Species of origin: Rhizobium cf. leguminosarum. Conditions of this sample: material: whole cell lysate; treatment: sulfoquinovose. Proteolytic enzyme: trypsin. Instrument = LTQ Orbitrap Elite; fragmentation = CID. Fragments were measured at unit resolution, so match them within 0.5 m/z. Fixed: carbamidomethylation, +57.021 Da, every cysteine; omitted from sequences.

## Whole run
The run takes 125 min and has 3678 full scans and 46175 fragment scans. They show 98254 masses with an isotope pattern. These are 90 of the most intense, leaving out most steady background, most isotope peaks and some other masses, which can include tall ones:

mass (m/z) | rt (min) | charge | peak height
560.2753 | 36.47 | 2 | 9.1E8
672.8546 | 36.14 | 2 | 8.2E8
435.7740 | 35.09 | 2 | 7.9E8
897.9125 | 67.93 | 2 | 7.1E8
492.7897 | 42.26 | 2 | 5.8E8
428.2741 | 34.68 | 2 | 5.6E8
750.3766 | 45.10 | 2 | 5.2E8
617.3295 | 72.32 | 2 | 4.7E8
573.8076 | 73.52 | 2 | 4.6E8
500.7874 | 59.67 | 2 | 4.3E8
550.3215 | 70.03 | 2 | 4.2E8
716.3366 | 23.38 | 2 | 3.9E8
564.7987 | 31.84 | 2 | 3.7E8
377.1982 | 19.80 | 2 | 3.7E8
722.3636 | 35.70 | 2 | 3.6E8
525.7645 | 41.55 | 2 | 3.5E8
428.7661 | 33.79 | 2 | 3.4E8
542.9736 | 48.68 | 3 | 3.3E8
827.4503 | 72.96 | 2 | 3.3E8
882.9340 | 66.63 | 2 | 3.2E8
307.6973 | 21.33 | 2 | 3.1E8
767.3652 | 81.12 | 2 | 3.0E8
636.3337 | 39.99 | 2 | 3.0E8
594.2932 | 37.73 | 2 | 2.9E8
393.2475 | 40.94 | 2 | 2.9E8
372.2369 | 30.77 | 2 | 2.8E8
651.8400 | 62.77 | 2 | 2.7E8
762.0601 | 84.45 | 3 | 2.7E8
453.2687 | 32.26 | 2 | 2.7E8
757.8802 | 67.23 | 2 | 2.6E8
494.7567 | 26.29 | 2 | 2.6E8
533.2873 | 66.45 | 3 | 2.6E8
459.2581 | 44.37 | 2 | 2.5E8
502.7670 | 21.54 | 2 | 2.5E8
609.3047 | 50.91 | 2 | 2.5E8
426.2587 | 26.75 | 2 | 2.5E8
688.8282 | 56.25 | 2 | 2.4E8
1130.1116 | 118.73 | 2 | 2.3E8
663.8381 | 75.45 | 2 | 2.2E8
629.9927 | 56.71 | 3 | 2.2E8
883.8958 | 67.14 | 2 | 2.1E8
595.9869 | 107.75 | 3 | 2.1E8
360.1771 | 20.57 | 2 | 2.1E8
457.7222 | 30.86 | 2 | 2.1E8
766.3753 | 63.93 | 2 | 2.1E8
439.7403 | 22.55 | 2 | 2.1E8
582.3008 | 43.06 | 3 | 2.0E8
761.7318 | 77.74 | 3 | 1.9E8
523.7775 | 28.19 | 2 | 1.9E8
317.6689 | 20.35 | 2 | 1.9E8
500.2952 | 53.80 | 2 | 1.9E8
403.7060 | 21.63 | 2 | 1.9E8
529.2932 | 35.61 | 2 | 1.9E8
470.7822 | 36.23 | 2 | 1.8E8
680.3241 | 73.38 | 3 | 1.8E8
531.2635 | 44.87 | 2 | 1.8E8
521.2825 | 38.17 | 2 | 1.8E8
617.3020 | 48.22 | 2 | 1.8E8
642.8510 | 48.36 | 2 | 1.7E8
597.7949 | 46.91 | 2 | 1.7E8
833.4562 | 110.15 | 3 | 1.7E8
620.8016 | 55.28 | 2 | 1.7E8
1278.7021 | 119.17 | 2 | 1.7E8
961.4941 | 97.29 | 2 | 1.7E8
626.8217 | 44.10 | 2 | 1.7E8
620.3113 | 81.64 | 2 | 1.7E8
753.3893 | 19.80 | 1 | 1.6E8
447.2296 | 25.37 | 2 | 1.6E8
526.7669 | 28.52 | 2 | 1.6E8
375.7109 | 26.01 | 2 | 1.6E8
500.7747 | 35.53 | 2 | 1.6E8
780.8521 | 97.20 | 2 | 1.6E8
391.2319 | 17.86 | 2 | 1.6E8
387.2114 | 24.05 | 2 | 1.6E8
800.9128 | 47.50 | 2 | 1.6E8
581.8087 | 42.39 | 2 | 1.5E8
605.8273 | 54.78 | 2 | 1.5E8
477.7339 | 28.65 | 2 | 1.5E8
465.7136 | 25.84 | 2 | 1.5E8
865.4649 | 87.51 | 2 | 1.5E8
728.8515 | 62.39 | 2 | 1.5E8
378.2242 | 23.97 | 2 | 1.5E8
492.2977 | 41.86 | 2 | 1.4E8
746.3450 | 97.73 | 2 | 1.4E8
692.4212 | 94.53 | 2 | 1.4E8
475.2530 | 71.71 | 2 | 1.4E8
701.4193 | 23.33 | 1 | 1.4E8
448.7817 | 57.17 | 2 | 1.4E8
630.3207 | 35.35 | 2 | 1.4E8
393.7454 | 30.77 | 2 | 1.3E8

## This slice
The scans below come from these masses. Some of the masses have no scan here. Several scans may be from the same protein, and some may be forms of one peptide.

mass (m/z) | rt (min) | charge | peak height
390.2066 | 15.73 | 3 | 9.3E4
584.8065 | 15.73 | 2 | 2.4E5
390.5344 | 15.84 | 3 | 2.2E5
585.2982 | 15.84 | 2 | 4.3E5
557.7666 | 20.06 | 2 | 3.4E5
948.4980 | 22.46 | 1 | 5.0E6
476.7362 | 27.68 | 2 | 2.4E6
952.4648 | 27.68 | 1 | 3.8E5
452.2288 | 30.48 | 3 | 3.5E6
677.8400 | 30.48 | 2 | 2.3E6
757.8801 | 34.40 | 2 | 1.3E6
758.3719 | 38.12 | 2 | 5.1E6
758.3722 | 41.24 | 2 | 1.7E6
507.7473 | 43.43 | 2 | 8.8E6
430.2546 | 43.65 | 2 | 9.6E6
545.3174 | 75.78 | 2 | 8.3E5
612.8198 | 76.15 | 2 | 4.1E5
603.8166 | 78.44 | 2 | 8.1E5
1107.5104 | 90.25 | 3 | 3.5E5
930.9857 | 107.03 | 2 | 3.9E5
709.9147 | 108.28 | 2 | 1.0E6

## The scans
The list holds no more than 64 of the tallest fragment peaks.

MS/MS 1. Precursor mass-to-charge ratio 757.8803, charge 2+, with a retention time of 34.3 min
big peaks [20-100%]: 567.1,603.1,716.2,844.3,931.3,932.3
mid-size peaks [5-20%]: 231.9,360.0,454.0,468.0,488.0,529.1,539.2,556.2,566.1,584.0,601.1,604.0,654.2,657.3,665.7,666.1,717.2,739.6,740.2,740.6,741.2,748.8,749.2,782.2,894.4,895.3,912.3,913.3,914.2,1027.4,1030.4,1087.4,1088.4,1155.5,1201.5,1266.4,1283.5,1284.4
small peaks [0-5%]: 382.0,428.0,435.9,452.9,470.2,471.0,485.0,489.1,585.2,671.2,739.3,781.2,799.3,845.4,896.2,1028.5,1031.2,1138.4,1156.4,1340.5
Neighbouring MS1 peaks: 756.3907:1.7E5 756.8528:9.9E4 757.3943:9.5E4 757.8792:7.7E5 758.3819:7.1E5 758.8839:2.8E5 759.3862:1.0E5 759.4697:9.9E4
Identified fragments: 231.9 (y2+), 360.0 (y4+), 488.0 (y5+), 603.1 (y6+), 716.2 (y7+), 844.3 (y8+), 931.3 (y9+), 1030.4 (y10+), 1087.4 (y11+), 1201.5 (y12+), 601.1 (y12++), 665.7 (y13++), 428.0 (b4+), 485.0 (b5+), 584.0 (b6+), 671.2 (b7+), 799.3 (b8+), 912.3 (b9+), 1027.4 (b10+), 1155.5 (b11+), 1283.5 (b13+), 1340.5 (b14+), 470.2 (y5-H2O+), 468.0 (b5-NH3+), 566.1 (b6-H2O+), 567.1 (b6-NH3+), 654.2 (b7-NH3+), 781.2 (b8-H2O+), 782.2 (b8-NH3+), 894.4 (b9-H2O+), 895.3 (b9-NH3+), 1138.4 (b11-NH3+), 1266.4 (b13-NH3+), 556.2 (a6+), 748.8 (prec-H2O++), 489.1 (y5+ isotope), 604.0 (y6+ isotope), 717.2 (y7+ isotope), 845.4 (y8+ isotope), 896.2 (b9-NH3+ isotope), 932.3 (y9+ isotope), 1028.5 (b10+ isotope), 1031.2 (y10+ isotope), 1088.4 (y11+ isotope), 1156.4 (b11+ isotope), 1284.4 (b13+ isotope)
Likeliest peptide: ALENGVSQIDQGAGR
P(correct): 99%

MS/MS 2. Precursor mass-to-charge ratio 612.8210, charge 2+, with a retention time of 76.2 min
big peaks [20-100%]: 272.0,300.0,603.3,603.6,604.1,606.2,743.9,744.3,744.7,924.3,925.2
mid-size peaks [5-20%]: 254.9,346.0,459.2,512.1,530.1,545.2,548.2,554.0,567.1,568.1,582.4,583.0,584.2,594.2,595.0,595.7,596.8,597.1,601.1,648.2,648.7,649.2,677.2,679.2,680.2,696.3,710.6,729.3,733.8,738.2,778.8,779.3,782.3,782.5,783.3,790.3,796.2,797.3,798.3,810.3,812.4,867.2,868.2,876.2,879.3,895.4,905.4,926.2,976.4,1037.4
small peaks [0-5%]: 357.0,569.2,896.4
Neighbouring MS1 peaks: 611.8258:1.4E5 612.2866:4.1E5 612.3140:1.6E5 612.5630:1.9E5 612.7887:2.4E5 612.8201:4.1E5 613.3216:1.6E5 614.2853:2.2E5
Identified fragments: 346.0 (y3+), 459.2 (y4+), 606.2 (y5+), 677.2 (y6+), 790.3 (y7+), 905.4 (y8+), 976.4 (y9+), 548.2 (b5+), 879.3 (b8+), 272.0 (y2-NH3+), 530.1 (b5-H2O+), 601.1 (b6-H2O+), 738.2 (a7+), 603.6 (prec-H2O++)
Likeliest peptide: FTADLAFLGNR
P(correct): 95%

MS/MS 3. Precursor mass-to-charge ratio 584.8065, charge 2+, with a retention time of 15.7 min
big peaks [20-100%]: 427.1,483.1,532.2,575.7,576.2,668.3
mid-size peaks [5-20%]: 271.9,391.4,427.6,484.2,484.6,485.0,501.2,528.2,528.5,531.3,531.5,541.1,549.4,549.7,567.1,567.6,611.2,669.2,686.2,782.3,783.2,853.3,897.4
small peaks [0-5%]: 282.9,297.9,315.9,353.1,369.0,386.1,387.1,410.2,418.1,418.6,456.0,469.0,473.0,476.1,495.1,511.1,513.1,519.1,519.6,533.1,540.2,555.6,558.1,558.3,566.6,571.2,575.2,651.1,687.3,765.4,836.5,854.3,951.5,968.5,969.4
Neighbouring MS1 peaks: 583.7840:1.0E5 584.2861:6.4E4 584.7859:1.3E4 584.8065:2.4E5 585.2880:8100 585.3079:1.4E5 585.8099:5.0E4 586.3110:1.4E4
Identified fragments: 386.1 (y3+), 483.1 (y4+), 611.2 (y5+), 668.3 (y6+), 782.3 (y7+), 853.3 (y8+), 427.1 (y8++), 484.6 (y9++), 528.2 (y10++), 315.9 (b3+), 501.2 (b5+), 558.1 (b6+), 686.2 (b7+), 897.4 (b9+), 297.9 (b3-H2O+), 540.2 (b6-H2O+), 541.1 (b6-NH3+), 575.7 (prec-H2O++), 484.2 (y4+ isotope), 687.3 (b7+ isotope), 854.3 (y8+ isotope)
Likeliest peptide: LSDANGKPNPR
P(correct): 99%

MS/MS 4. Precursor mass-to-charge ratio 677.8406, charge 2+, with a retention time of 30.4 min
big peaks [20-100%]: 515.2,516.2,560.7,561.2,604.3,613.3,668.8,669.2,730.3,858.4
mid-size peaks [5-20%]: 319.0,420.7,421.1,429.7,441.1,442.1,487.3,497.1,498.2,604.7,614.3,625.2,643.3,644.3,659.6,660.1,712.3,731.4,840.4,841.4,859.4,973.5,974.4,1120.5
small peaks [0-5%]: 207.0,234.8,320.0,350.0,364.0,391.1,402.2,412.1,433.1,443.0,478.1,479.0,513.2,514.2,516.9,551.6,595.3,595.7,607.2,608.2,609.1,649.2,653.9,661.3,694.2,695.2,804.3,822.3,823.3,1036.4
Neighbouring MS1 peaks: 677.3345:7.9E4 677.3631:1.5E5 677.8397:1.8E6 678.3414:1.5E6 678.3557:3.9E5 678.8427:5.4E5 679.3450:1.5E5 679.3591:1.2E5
Identified fragments: 319.0 (y3+), 515.2 (y5+), 643.3 (y6+), 730.3 (y7+), 858.4 (y8+), 429.7 (y8++), 973.5 (y9+), 487.3 (y9++), 1120.5 (y10+), 560.7 (y10++), 604.3 (y11++), 497.1 (b4+), 625.2 (b5+), 712.3 (b6+), 840.4 (b7+), 1036.4 (b9+), 364.0 (b3-H2O+), 607.2 (b5-H2O+), 694.2 (b6-H2O+), 822.3 (b7-H2O+), 207.0 (a2+), 669.2 (prec-H2O++), 516.2 (y5+ isotope), 644.3 (y6+ isotope), 731.4 (y7+ isotope), 859.4 (y8+ isotope), 974.4 (y9+ isotope)
Likeliest peptide: FSFDQSKPVGSR
P(correct): 99%

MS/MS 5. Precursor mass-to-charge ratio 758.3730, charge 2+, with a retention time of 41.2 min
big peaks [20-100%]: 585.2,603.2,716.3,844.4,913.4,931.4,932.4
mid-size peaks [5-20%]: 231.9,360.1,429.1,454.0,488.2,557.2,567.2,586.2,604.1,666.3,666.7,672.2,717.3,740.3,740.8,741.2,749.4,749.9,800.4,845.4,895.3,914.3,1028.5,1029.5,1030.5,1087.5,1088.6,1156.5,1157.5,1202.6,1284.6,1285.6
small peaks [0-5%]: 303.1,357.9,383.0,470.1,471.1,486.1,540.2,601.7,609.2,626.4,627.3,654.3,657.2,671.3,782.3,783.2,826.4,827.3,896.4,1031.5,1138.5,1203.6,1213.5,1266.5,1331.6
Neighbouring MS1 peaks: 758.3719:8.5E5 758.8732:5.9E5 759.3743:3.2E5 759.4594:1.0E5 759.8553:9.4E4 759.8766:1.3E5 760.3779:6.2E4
Compared with scan 1, this peptide measures about 0.99 Da heavier. Recurring here: scan 1's y4+, y5+, y6+, y7+, y8+, y9+, y10+ and y11+.
Identified fragments: 303.1 (y3+), 360.1 (y4+), 488.2 (y5+), 603.2 (y6+), 716.3 (y7+), 844.4 (y8+), 931.4 (y9+), 1030.5 (y10+), 1087.5 (y11+), 1202.6 (y12+), 1331.6 (y13+), 666.3 (y13++), 429.1 (b4+), 486.1 (b5+), 585.2 (b6+), 672.2 (b7+), 800.4 (b8+), 1028.5 (b10+), 1156.5 (b11+), 1213.5 (b12+), 1284.6 (b13+), 470.1 (y5-H2O+), 826.4 (y8-H2O+), 567.2 (b6-H2O+), 654.3 (b7-H2O+), 782.3 (b8-H2O+), 895.3 (b9-H2O+), 1138.5 (b11-H2O+), 1266.5 (b13-H2O+), 557.2 (a6+), 913.4 (b9+ or y9-H2O+), 749.4 (prec-H2O++), 604.1 (y6+ isotope), 717.3 (y7+ isotope), 845.4 (y8+ isotope), 932.4 (y9+ isotope), 1029.5 (b10+ isotope), 1031.5 (y10+ isotope), 1088.6 (y11+ isotope), 1157.5 (b11+ isotope), 1203.6 (y12+ isotope), 1285.6 (b13+ isotope)
Likeliest peptide: ALEN[Deamidated]GVSQIDQGAGR
P(correct): 99%

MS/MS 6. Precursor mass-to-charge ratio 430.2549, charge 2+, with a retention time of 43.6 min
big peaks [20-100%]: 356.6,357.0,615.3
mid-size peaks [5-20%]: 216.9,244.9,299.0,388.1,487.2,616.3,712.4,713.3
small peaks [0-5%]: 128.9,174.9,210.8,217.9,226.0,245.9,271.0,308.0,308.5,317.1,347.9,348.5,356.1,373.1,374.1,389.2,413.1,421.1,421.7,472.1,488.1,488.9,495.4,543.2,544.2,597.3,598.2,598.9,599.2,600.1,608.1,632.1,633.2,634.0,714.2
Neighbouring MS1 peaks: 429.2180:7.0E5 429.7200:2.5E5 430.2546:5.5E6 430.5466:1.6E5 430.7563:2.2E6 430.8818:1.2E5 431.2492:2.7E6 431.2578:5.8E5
Identified fragments: 317.1 (y3+), 388.1 (y4+), 487.2 (y5+), 615.3 (y6+), 712.4 (y7+), 356.6 (y7++), 244.9 (b2+), 373.1 (b3+), 472.1 (b4+), 713.3 (b7+), 299.0 (y3-H2O+), 598.2 (y6-NH3+), 216.9 (a2+), 421.1 (prec-H2O++), 389.2 (y4+ isotope), 488.1 (y5+ isotope), 616.3 (y6+ isotope), 714.2 (b7+ isotope)
Likeliest peptide: FPQVAGLK
P(correct): 99%

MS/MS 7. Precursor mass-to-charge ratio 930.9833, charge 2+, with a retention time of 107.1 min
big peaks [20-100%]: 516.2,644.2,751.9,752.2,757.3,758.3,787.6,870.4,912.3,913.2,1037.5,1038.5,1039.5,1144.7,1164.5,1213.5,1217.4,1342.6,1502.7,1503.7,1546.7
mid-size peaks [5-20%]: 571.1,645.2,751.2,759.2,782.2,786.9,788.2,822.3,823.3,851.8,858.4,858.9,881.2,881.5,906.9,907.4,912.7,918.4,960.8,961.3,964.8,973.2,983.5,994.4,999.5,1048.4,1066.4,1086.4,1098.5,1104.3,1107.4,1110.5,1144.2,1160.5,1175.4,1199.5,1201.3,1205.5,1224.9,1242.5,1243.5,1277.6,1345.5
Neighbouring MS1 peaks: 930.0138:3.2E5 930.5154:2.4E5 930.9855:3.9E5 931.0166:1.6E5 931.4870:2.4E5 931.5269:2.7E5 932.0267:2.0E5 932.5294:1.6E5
Identified fragments: 516.2 (y4+), 644.2 (y5+), 757.3 (y6+), 870.4 (y7+), 983.5 (y8+), 1098.5 (y9+), 1213.5 (y10+), 1342.6 (y11+), 1546.7 (y13+), 851.8 (y15++), 1104.3 (b11+), 1217.4 (b12+), 1345.5 (b13+), 973.2 (b10-H2O+), 1086.4 (b11-H2O+), 1199.5 (b12-H2O+), 645.2 (y5+ isotope), 758.3 (y6+ isotope)
Likeliest peptide: ASGVGFEDDLLLQEVLR
P(correct): 99%

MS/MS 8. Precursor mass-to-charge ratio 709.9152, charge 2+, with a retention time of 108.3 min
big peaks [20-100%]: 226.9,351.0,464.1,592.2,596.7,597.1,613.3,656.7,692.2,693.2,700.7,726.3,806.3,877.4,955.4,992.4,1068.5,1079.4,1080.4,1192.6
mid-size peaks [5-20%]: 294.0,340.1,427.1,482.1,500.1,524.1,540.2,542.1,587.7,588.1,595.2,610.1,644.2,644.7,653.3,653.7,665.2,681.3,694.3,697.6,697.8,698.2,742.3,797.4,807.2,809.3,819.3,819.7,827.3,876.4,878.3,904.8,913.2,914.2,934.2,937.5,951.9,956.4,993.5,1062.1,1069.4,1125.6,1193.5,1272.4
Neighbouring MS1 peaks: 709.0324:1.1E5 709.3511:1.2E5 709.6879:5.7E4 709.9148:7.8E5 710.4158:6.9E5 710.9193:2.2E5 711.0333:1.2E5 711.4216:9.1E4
Identified fragments: 294.0 (y2+), 351.0 (y3+), 464.1 (y4+), 592.2 (y5+), 693.2 (y6+), 806.3 (y7+), 877.4 (y8+), 992.4 (y9+), 1079.4 (y10+), 540.2 (y10++), 1192.6 (y11+), 596.7 (y11++), 653.3 (y12++), 226.9 (b2+), 340.1 (b3+), 427.1 (b4+), 542.1 (b5+), 613.3 (b6+), 726.3 (b7+), 827.3 (b8+), 955.4 (b9+), 1068.5 (b10+), 1125.6 (b11+), 644.2 (y12-H2O++), 524.1 (b5-H2O+), 595.2 (b6-H2O+), 809.3 (b8-H2O+), 937.5 (b9-H2O+), 698.2 (a7+), 700.7 (prec-H2O++), 694.3 (y6+ isotope), 807.2 (y7+ isotope), 878.3 (y8+ isotope), 956.4 (b9+ isotope), 993.5 (y9+ isotope), 1069.4 (b10+ isotope), 1080.4 (y10+ isotope), 1193.5 (y11+ isotope)
Likeliest peptide: LLLSDALTQLGFK
P(correct): 99%

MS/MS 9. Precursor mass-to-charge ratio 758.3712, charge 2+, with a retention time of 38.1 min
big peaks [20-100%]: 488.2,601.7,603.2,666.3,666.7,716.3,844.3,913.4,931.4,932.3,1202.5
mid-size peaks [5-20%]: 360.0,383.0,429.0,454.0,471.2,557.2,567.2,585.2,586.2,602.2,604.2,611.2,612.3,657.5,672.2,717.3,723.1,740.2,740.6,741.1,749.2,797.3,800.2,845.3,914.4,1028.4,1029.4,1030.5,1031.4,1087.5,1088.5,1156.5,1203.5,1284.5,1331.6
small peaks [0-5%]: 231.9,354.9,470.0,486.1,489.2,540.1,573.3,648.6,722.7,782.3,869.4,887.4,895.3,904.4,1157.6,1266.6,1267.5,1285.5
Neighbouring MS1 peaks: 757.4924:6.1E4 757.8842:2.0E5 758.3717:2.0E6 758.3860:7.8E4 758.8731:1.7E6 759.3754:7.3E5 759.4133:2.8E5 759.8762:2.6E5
Same precursor as scan 5, but 3 min earlier. The peaks in common include scan 5's y7+, y8+, y9+, y10+, y11+, y12+, y13+ and y13++.
Identified fragments: 231.9 (y2+), 360.0 (y4+), 488.2 (y5+), 603.2 (y6+), 716.3 (y7+), 844.3 (y8+), 931.4 (y9+), 1030.5 (y10+), 1087.5 (y11+), 1202.5 (y12+), 601.7 (y12++), 1331.6 (y13+), 666.3 (y13++), 722.7 (y14++), 429.0 (b4+), 486.1 (b5+), 585.2 (b6+), 672.2 (b7+), 800.2 (b8+), 913.4 (b9+), 1028.4 (b10+), 1156.5 (b11+), 1284.5 (b13+), 471.2 (y5-NH3+), 657.5 (y13-H2O++), 567.2 (b6-H2O+), 782.3 (b8-H2O+), 895.3 (b9-H2O+), 1266.6 (b13-H2O+), 1267.5 (b13-NH3+), 557.2 (a6+), 749.2 (prec-H2O++), 489.2 (y5+ isotope), 604.2 (y6+ isotope), 717.3 (y7+ isotope), 845.3 (y8+ isotope), 932.3 (y9+ isotope), 1029.4 (b10+ isotope), 1031.4 (y10+ isotope), 1088.5 (y11+ isotope), 1157.6 (b11+ isotope), 1203.5 (y12+ isotope), 1285.5 (b13+ isotope)
Likeliest peptide: ALEN[Deamidated]GVSQIDQGAGR
P(correct): 99%

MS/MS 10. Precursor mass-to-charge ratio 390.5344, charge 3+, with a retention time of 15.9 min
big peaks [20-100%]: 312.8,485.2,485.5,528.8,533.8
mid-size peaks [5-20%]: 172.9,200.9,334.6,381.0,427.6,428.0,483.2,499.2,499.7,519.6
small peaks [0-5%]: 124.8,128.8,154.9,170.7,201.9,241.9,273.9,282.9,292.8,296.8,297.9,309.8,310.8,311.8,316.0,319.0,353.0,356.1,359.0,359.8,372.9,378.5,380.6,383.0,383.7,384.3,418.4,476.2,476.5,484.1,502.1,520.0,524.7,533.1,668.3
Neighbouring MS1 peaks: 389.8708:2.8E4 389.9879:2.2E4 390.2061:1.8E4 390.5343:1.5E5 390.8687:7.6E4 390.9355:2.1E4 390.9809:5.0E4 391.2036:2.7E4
Identified fragments: 483.2 (y4+), 334.6 (y6++), 427.6 (y8++), 485.2 (y9++), 528.8 (y10++), 200.9 (b2+), 316.0 (b3+), 502.1 (b5+), 519.6 (y10-H2O++), 172.9 (a2+)
Likeliest peptide: LSDAN[Deamidated]GKPNPR
P(correct): 95%

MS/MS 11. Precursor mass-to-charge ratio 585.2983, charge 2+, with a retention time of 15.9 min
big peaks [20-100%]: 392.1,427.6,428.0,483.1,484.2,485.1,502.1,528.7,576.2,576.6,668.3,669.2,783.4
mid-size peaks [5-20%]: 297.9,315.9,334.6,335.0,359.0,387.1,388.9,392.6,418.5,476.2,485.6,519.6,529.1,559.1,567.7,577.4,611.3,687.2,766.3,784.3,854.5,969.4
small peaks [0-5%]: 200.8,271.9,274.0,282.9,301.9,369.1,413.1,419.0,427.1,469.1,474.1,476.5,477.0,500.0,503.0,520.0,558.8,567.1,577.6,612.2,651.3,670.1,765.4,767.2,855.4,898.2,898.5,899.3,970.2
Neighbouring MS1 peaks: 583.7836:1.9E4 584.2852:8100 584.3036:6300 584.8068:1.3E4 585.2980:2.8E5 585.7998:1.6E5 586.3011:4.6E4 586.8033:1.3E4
Same neutral mass as scan 10, at another charge and at about the same time. The peaks in common include scan 10's b3+, b5+, y4+, y6++, y8++, y9++ and y10++.
Identified fragments: 271.9 (y2+), 483.1 (y4+), 611.3 (y5+), 668.3 (y6+), 334.6 (y6++), 783.4 (y7+), 392.1 (y7++), 854.5 (y8+), 427.6 (y8++), 969.4 (y9+), 485.6 (y9++), 528.7 (y10++), 315.9 (b3+), 387.1 (b4+), 502.1 (b5+), 559.1 (b6+), 687.2 (b7+), 784.3 (b8+), 898.2 (b9+), 651.3 (y6-NH3+), 359.0 (a4+), 474.1 (a5+), 576.2 (prec-H2O++), 484.2 (y4+ isotope), 503.0 (b5+ isotope), 612.2 (y5+ isotope), 669.2 (y6+ isotope)
Likeliest peptide: LSDAN[Deamidated]GKPNPR
P(correct): 99%

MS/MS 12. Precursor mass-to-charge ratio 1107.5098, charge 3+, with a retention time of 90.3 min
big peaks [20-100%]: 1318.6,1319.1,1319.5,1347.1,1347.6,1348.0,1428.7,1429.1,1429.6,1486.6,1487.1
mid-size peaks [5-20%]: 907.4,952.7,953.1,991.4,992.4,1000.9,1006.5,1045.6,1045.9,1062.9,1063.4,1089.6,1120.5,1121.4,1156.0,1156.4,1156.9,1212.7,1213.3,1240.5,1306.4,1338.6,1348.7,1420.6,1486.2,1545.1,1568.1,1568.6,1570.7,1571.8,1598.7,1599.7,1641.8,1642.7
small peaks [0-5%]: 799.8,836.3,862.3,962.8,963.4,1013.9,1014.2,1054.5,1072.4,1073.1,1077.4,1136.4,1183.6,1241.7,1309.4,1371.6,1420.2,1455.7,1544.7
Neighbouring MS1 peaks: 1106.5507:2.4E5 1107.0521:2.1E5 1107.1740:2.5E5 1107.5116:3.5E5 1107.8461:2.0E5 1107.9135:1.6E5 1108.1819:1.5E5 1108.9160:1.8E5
Identified fragments: 836.3 (y7+), 1183.6 (y10+), 1120.5 (y20++), 1156.4 (y21++), 1212.7 (y22++), 1319.1 (y24++), 1347.6 (y25++), 1429.1 (y26++), 953.1 (y26+++), 1486.6 (y27++), 1045.6 (y28+++), 1487.1 (b27++)
Likeliest peptide: NAYDYGPDLADVTAEYVAAHSPYKPYTDGR selected as M+1
P(correct): 98%

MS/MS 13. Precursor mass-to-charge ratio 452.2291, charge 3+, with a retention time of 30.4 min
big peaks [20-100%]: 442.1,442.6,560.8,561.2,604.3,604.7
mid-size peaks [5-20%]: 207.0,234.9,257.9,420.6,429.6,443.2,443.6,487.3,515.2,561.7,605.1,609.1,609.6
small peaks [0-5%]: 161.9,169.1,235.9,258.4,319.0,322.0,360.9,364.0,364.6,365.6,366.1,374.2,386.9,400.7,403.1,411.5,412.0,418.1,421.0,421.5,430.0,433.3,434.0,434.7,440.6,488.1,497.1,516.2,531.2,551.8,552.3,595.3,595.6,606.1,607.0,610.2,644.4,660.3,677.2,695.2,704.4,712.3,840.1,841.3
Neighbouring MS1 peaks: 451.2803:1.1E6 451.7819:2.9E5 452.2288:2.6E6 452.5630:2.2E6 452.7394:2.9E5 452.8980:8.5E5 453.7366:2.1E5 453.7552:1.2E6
The same neutral mass as scan 4, at another charge and at about the same time. Recurring here: that scan's b7+, y3+, y5+, y8++, y9++, y10++ and y11++.
Identified fragments: 319.0 (y3+), 418.1 (y4+), 515.2 (y5+), 257.9 (y5++), 322.0 (y6++), 429.6 (y8++), 487.3 (y9++), 560.8 (y10++), 604.3 (y11++), 234.9 (b2+), 840.1 (b7+), 207.0 (a2+), 516.2 (y5+ isotope), 841.3 (b7+ isotope)
Likeliest peptide: FSFDQSKPVGSR
P(correct): 99%

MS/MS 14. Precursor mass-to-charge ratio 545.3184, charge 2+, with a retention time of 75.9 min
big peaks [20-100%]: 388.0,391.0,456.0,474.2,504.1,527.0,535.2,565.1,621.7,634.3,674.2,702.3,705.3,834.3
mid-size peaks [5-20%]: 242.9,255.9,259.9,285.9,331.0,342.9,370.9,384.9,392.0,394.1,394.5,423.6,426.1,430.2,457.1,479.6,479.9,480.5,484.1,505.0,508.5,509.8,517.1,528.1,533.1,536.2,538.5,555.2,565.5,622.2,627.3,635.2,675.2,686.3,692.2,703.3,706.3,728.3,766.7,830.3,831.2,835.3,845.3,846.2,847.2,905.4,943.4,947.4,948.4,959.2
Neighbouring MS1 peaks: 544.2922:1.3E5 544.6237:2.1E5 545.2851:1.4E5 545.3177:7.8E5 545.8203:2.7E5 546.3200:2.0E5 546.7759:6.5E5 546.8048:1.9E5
Identified fragments: 259.9 (y2+), 331.0 (y3+), 388.0 (y4+), 535.2 (y5+), 634.3 (y6+), 705.3 (y7+), 834.3 (y8+), 947.4 (y9+), 474.2 (y9++), 509.8 (y10++), 456.0 (b5+), 555.2 (b6+), 702.3 (b7+), 830.3 (b9+), 943.4 (b10+), 457.1 (b5+ isotope), 635.2 (y6+ isotope), 703.3 (b7+ isotope), 706.3 (y7+ isotope), 831.2 (b9+ isotope), 835.3 (y8+ isotope), 948.4 (y9+ isotope)
Likeliest peptide: AAIEAVFGALK
P(correct): 99%

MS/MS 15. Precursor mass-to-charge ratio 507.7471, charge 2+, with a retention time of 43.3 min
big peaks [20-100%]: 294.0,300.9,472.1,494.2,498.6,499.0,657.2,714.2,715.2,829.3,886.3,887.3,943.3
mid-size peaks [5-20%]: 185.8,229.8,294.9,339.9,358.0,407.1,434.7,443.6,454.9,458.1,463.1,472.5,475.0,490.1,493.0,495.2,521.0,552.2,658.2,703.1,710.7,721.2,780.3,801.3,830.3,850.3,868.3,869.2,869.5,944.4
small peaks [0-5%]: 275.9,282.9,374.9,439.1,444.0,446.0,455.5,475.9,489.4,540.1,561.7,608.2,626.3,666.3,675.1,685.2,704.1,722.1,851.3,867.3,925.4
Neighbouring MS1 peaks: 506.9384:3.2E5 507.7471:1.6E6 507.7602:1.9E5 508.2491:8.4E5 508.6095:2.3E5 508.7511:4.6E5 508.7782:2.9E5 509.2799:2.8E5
Identified fragments: 294.0 (y2+), 407.1 (y3+), 494.2 (y4+), 657.2 (y5+), 714.2 (y6+), 829.3 (y7+), 886.3 (y8+), 443.6 (y8++), 943.3 (y9+), 472.1 (y9++), 185.8 (b3+), 300.9 (b4+), 358.0 (b5+), 521.0 (b6+), 608.2 (b7+), 721.2 (b8+), 868.3 (b9+), 925.4 (y9-H2O+), 463.1 (y9-H2O++), 703.1 (b8-H2O+), 850.3 (b9-H2O+), 493.0 (a6+), 498.6 (prec-H2O++), 495.2 (y4+ isotope), 658.2 (y5+ isotope), 704.1 (b8-H2O+ isotope), 715.2 (y6+ isotope), 722.1 (b8+ isotope), 830.3 (y7+ isotope), 851.3 (b9-H2O+ isotope), 869.2 (b9+ isotope), 887.3 (y8+ isotope), 944.4 (y9+ isotope)
Likeliest peptide: AGGDGYSIFK
P(correct): 99%

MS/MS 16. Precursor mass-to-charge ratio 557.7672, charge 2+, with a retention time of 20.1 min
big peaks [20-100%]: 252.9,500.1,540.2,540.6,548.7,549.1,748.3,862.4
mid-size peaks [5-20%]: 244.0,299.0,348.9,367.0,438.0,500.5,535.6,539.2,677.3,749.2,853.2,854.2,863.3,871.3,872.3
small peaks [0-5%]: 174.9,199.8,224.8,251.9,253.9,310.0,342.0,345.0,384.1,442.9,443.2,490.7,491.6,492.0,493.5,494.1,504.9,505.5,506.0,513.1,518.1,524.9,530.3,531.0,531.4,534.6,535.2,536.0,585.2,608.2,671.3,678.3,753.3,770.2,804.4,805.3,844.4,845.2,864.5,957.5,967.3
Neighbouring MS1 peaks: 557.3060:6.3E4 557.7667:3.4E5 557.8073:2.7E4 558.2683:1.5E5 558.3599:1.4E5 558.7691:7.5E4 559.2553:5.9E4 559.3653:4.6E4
Identified fragments: 244.0 (y2+), 345.0 (y3+), 530.3 (y5+), 677.3 (y6+), 748.3 (y7+), 862.4 (y8+), 500.1 (y9++), 252.9 (b2+), 367.0 (b3+), 438.0 (b4+), 585.2 (b5+), 770.2 (b7+), 871.3 (b8+), 844.4 (y8-H2O+), 753.3 (b7-NH3+), 853.2 (b8-H2O+), 854.2 (b8-NH3+), 548.7 (prec-H2O++), 678.3 (y6+ isotope), 749.2 (y7+ isotope), 863.3 (y8+ isotope), 872.3 (b8+ isotope)
Likeliest peptide: DHNAFNATPK
P(correct): 99%

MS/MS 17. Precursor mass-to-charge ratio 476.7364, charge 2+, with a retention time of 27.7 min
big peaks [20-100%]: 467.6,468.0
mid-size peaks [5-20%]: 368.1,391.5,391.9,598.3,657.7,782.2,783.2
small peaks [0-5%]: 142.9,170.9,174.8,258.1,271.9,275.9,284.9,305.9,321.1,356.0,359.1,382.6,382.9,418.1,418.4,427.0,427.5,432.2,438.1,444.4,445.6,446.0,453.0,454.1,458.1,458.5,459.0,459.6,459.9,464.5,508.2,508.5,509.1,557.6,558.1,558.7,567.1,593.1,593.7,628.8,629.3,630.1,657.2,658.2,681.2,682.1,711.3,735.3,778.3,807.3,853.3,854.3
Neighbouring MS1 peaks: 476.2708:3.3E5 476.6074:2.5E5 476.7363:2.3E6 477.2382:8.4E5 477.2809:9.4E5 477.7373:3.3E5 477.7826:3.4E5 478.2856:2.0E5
Identified fragments: 174.8 (y1+), 305.9 (y2+), 453.0 (y3+), 567.1 (y4+), 681.2 (y5+), 782.2 (y6+), 391.5 (y6++), 853.3 (y7+), 427.0 (y7++), 170.9 (b2+), 368.1 (b4-H2O+), 629.3 (b6-H2O+), 142.9 (a2+), 467.6 (prec-H2O++), 783.2 (y6+ isotope), 854.3 (y7+ isotope)
Likeliest peptide: VATNNFMR
P(correct): 99%

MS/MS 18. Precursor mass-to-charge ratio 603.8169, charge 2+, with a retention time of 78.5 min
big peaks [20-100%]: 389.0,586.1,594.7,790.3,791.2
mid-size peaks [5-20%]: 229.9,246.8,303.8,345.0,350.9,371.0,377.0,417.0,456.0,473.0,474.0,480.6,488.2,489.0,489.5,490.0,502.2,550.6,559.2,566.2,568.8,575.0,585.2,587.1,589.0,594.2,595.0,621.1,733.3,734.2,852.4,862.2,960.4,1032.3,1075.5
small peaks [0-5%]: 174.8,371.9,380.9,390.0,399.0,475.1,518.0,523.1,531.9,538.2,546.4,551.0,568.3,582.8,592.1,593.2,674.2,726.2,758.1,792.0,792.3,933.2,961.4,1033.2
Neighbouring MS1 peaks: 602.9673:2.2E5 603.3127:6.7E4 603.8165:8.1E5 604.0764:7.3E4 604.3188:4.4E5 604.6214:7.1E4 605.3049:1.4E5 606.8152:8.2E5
Identified fragments: 174.8 (y1+), 345.0 (y3+), 473.0 (y4+), 586.1 (y5+), 733.3 (y6+), 790.3 (y7+), 960.4 (y9+), 480.6 (y9++), 1075.5 (y10+), 538.2 (y10++), 246.8 (b2+), 303.8 (b3+), 417.0 (b4+), 621.1 (b6+), 734.2 (b7+), 862.2 (b8+), 933.2 (b9+), 1032.3 (b10+), 399.0 (b4-H2O+), 389.0 (a4+), 594.7 (prec-H2O++), 587.1 (y5+ isotope), 791.2 (y7+ isotope), 961.4 (y9+ isotope), 1033.2 (b10+ isotope)
Likeliest peptide: MDGIGFLQAVR
P(correct): 99%

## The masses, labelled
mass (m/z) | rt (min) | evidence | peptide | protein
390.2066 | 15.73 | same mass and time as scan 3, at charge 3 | LSDANGKPNPR | LysM peptidoglycan-binding domain-containing protein (A0A6P0BD65)
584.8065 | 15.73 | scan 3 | LSDANGKPNPR | LysM peptidoglycan-binding domain-containing protein (A0A6P0BD65)
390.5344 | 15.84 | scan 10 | LSDAN[Deamidated]GKPNPR | LysM peptidoglycan-binding domain-containing protein (A0A6P0BD65)
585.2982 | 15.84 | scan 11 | LSDAN[Deamidated]GKPNPR | LysM peptidoglycan-binding domain-containing protein (A0A6P0BD65)
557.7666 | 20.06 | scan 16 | DHNAFNATPK | Glycosyltransferase (A0AB35F7L4)
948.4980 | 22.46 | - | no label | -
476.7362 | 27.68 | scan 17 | VATNNFMR | LysM peptidoglycan-binding domain-containing protein (A0A6P0BD65)
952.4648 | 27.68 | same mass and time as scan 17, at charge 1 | VATNNFMR | LysM peptidoglycan-binding domain-containing protein (A0A6P0BD65)
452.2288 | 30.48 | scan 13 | FSFDQSKPVGSR | LysM peptidoglycan-binding domain-containing protein (A0A6P0BD65)
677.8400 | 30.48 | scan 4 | FSFDQSKPVGSR | LysM peptidoglycan-binding domain-containing protein (A0A6P0BD65)
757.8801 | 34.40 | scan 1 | ALENGVSQIDQGAGR | LysM peptidoglycan-binding domain-containing protein (A0A6P0BD65)
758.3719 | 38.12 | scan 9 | ALEN[Deamidated]GVSQIDQGAGR | LysM peptidoglycan-binding domain-containing protein (A0A6P0BD65)
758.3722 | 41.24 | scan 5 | ALEN[Deamidated]GVSQIDQGAGR | LysM peptidoglycan-binding domain-containing protein (A0A6P0BD65)
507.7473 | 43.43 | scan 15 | AGGDGYSIFK | LysM peptidoglycan-binding domain-containing protein (A0A6P0BD65)
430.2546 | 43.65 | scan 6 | FPQVAGLK | LysM peptidoglycan-binding domain-containing protein (A0A6P0BD65)
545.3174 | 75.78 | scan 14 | AAIEAVFGALK | Response regulatory domain-containing protein (A0A154IHJ0)
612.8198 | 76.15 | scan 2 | FTADLAFLGNR | Glycosyltransferase (A0AB35F7L4)
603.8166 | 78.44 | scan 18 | MDGIGFLQAVR | Response regulatory domain-containing protein (A0A154IHJ0)
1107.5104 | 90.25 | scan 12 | NAYDYGPDLADVTAEYVAAHSPYKPYTDGR selected as M+1 | LysM peptidoglycan-binding domain-containing protein (A0A6P0BD65)
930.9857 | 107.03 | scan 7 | ASGVGFEDDLLLQEVLR | Glycosyltransferase (A0AB35F7L4)
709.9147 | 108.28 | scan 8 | LLLSDALTQLGFK | Response regulatory domain-containing protein (A0A154IHJ0)

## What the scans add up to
- Scans 1, 3, 4, 5, 6, 9, 10, 11, 12, 13, 15 and 17: 7 peptides of LysM peptidoglycan-binding domain-containing protein (GR204_28285, A0A6P0BD65, Rhizobium leguminosarum). These scans cover residues 422-456, 479-496, 500-529 and 641-651 of its 664 residues.
- Scans 2, 7 and 16: 3 peptides of Glycosyltransferase (HFO74_04320, A0AB35F7L4, Rhizobium laguerreae). These scans cover residues 86-102, 184-194 and 244-253 of its 362 residues.
- Scans 8, 14 and 18: 3 peptides of Response regulatory domain-containing protein (A4A59_19950, A0A154IHJ0, Rhizobium leguminosarum). These scans cover residues 20-32, 64-74 and 119-129 of its 129 residues.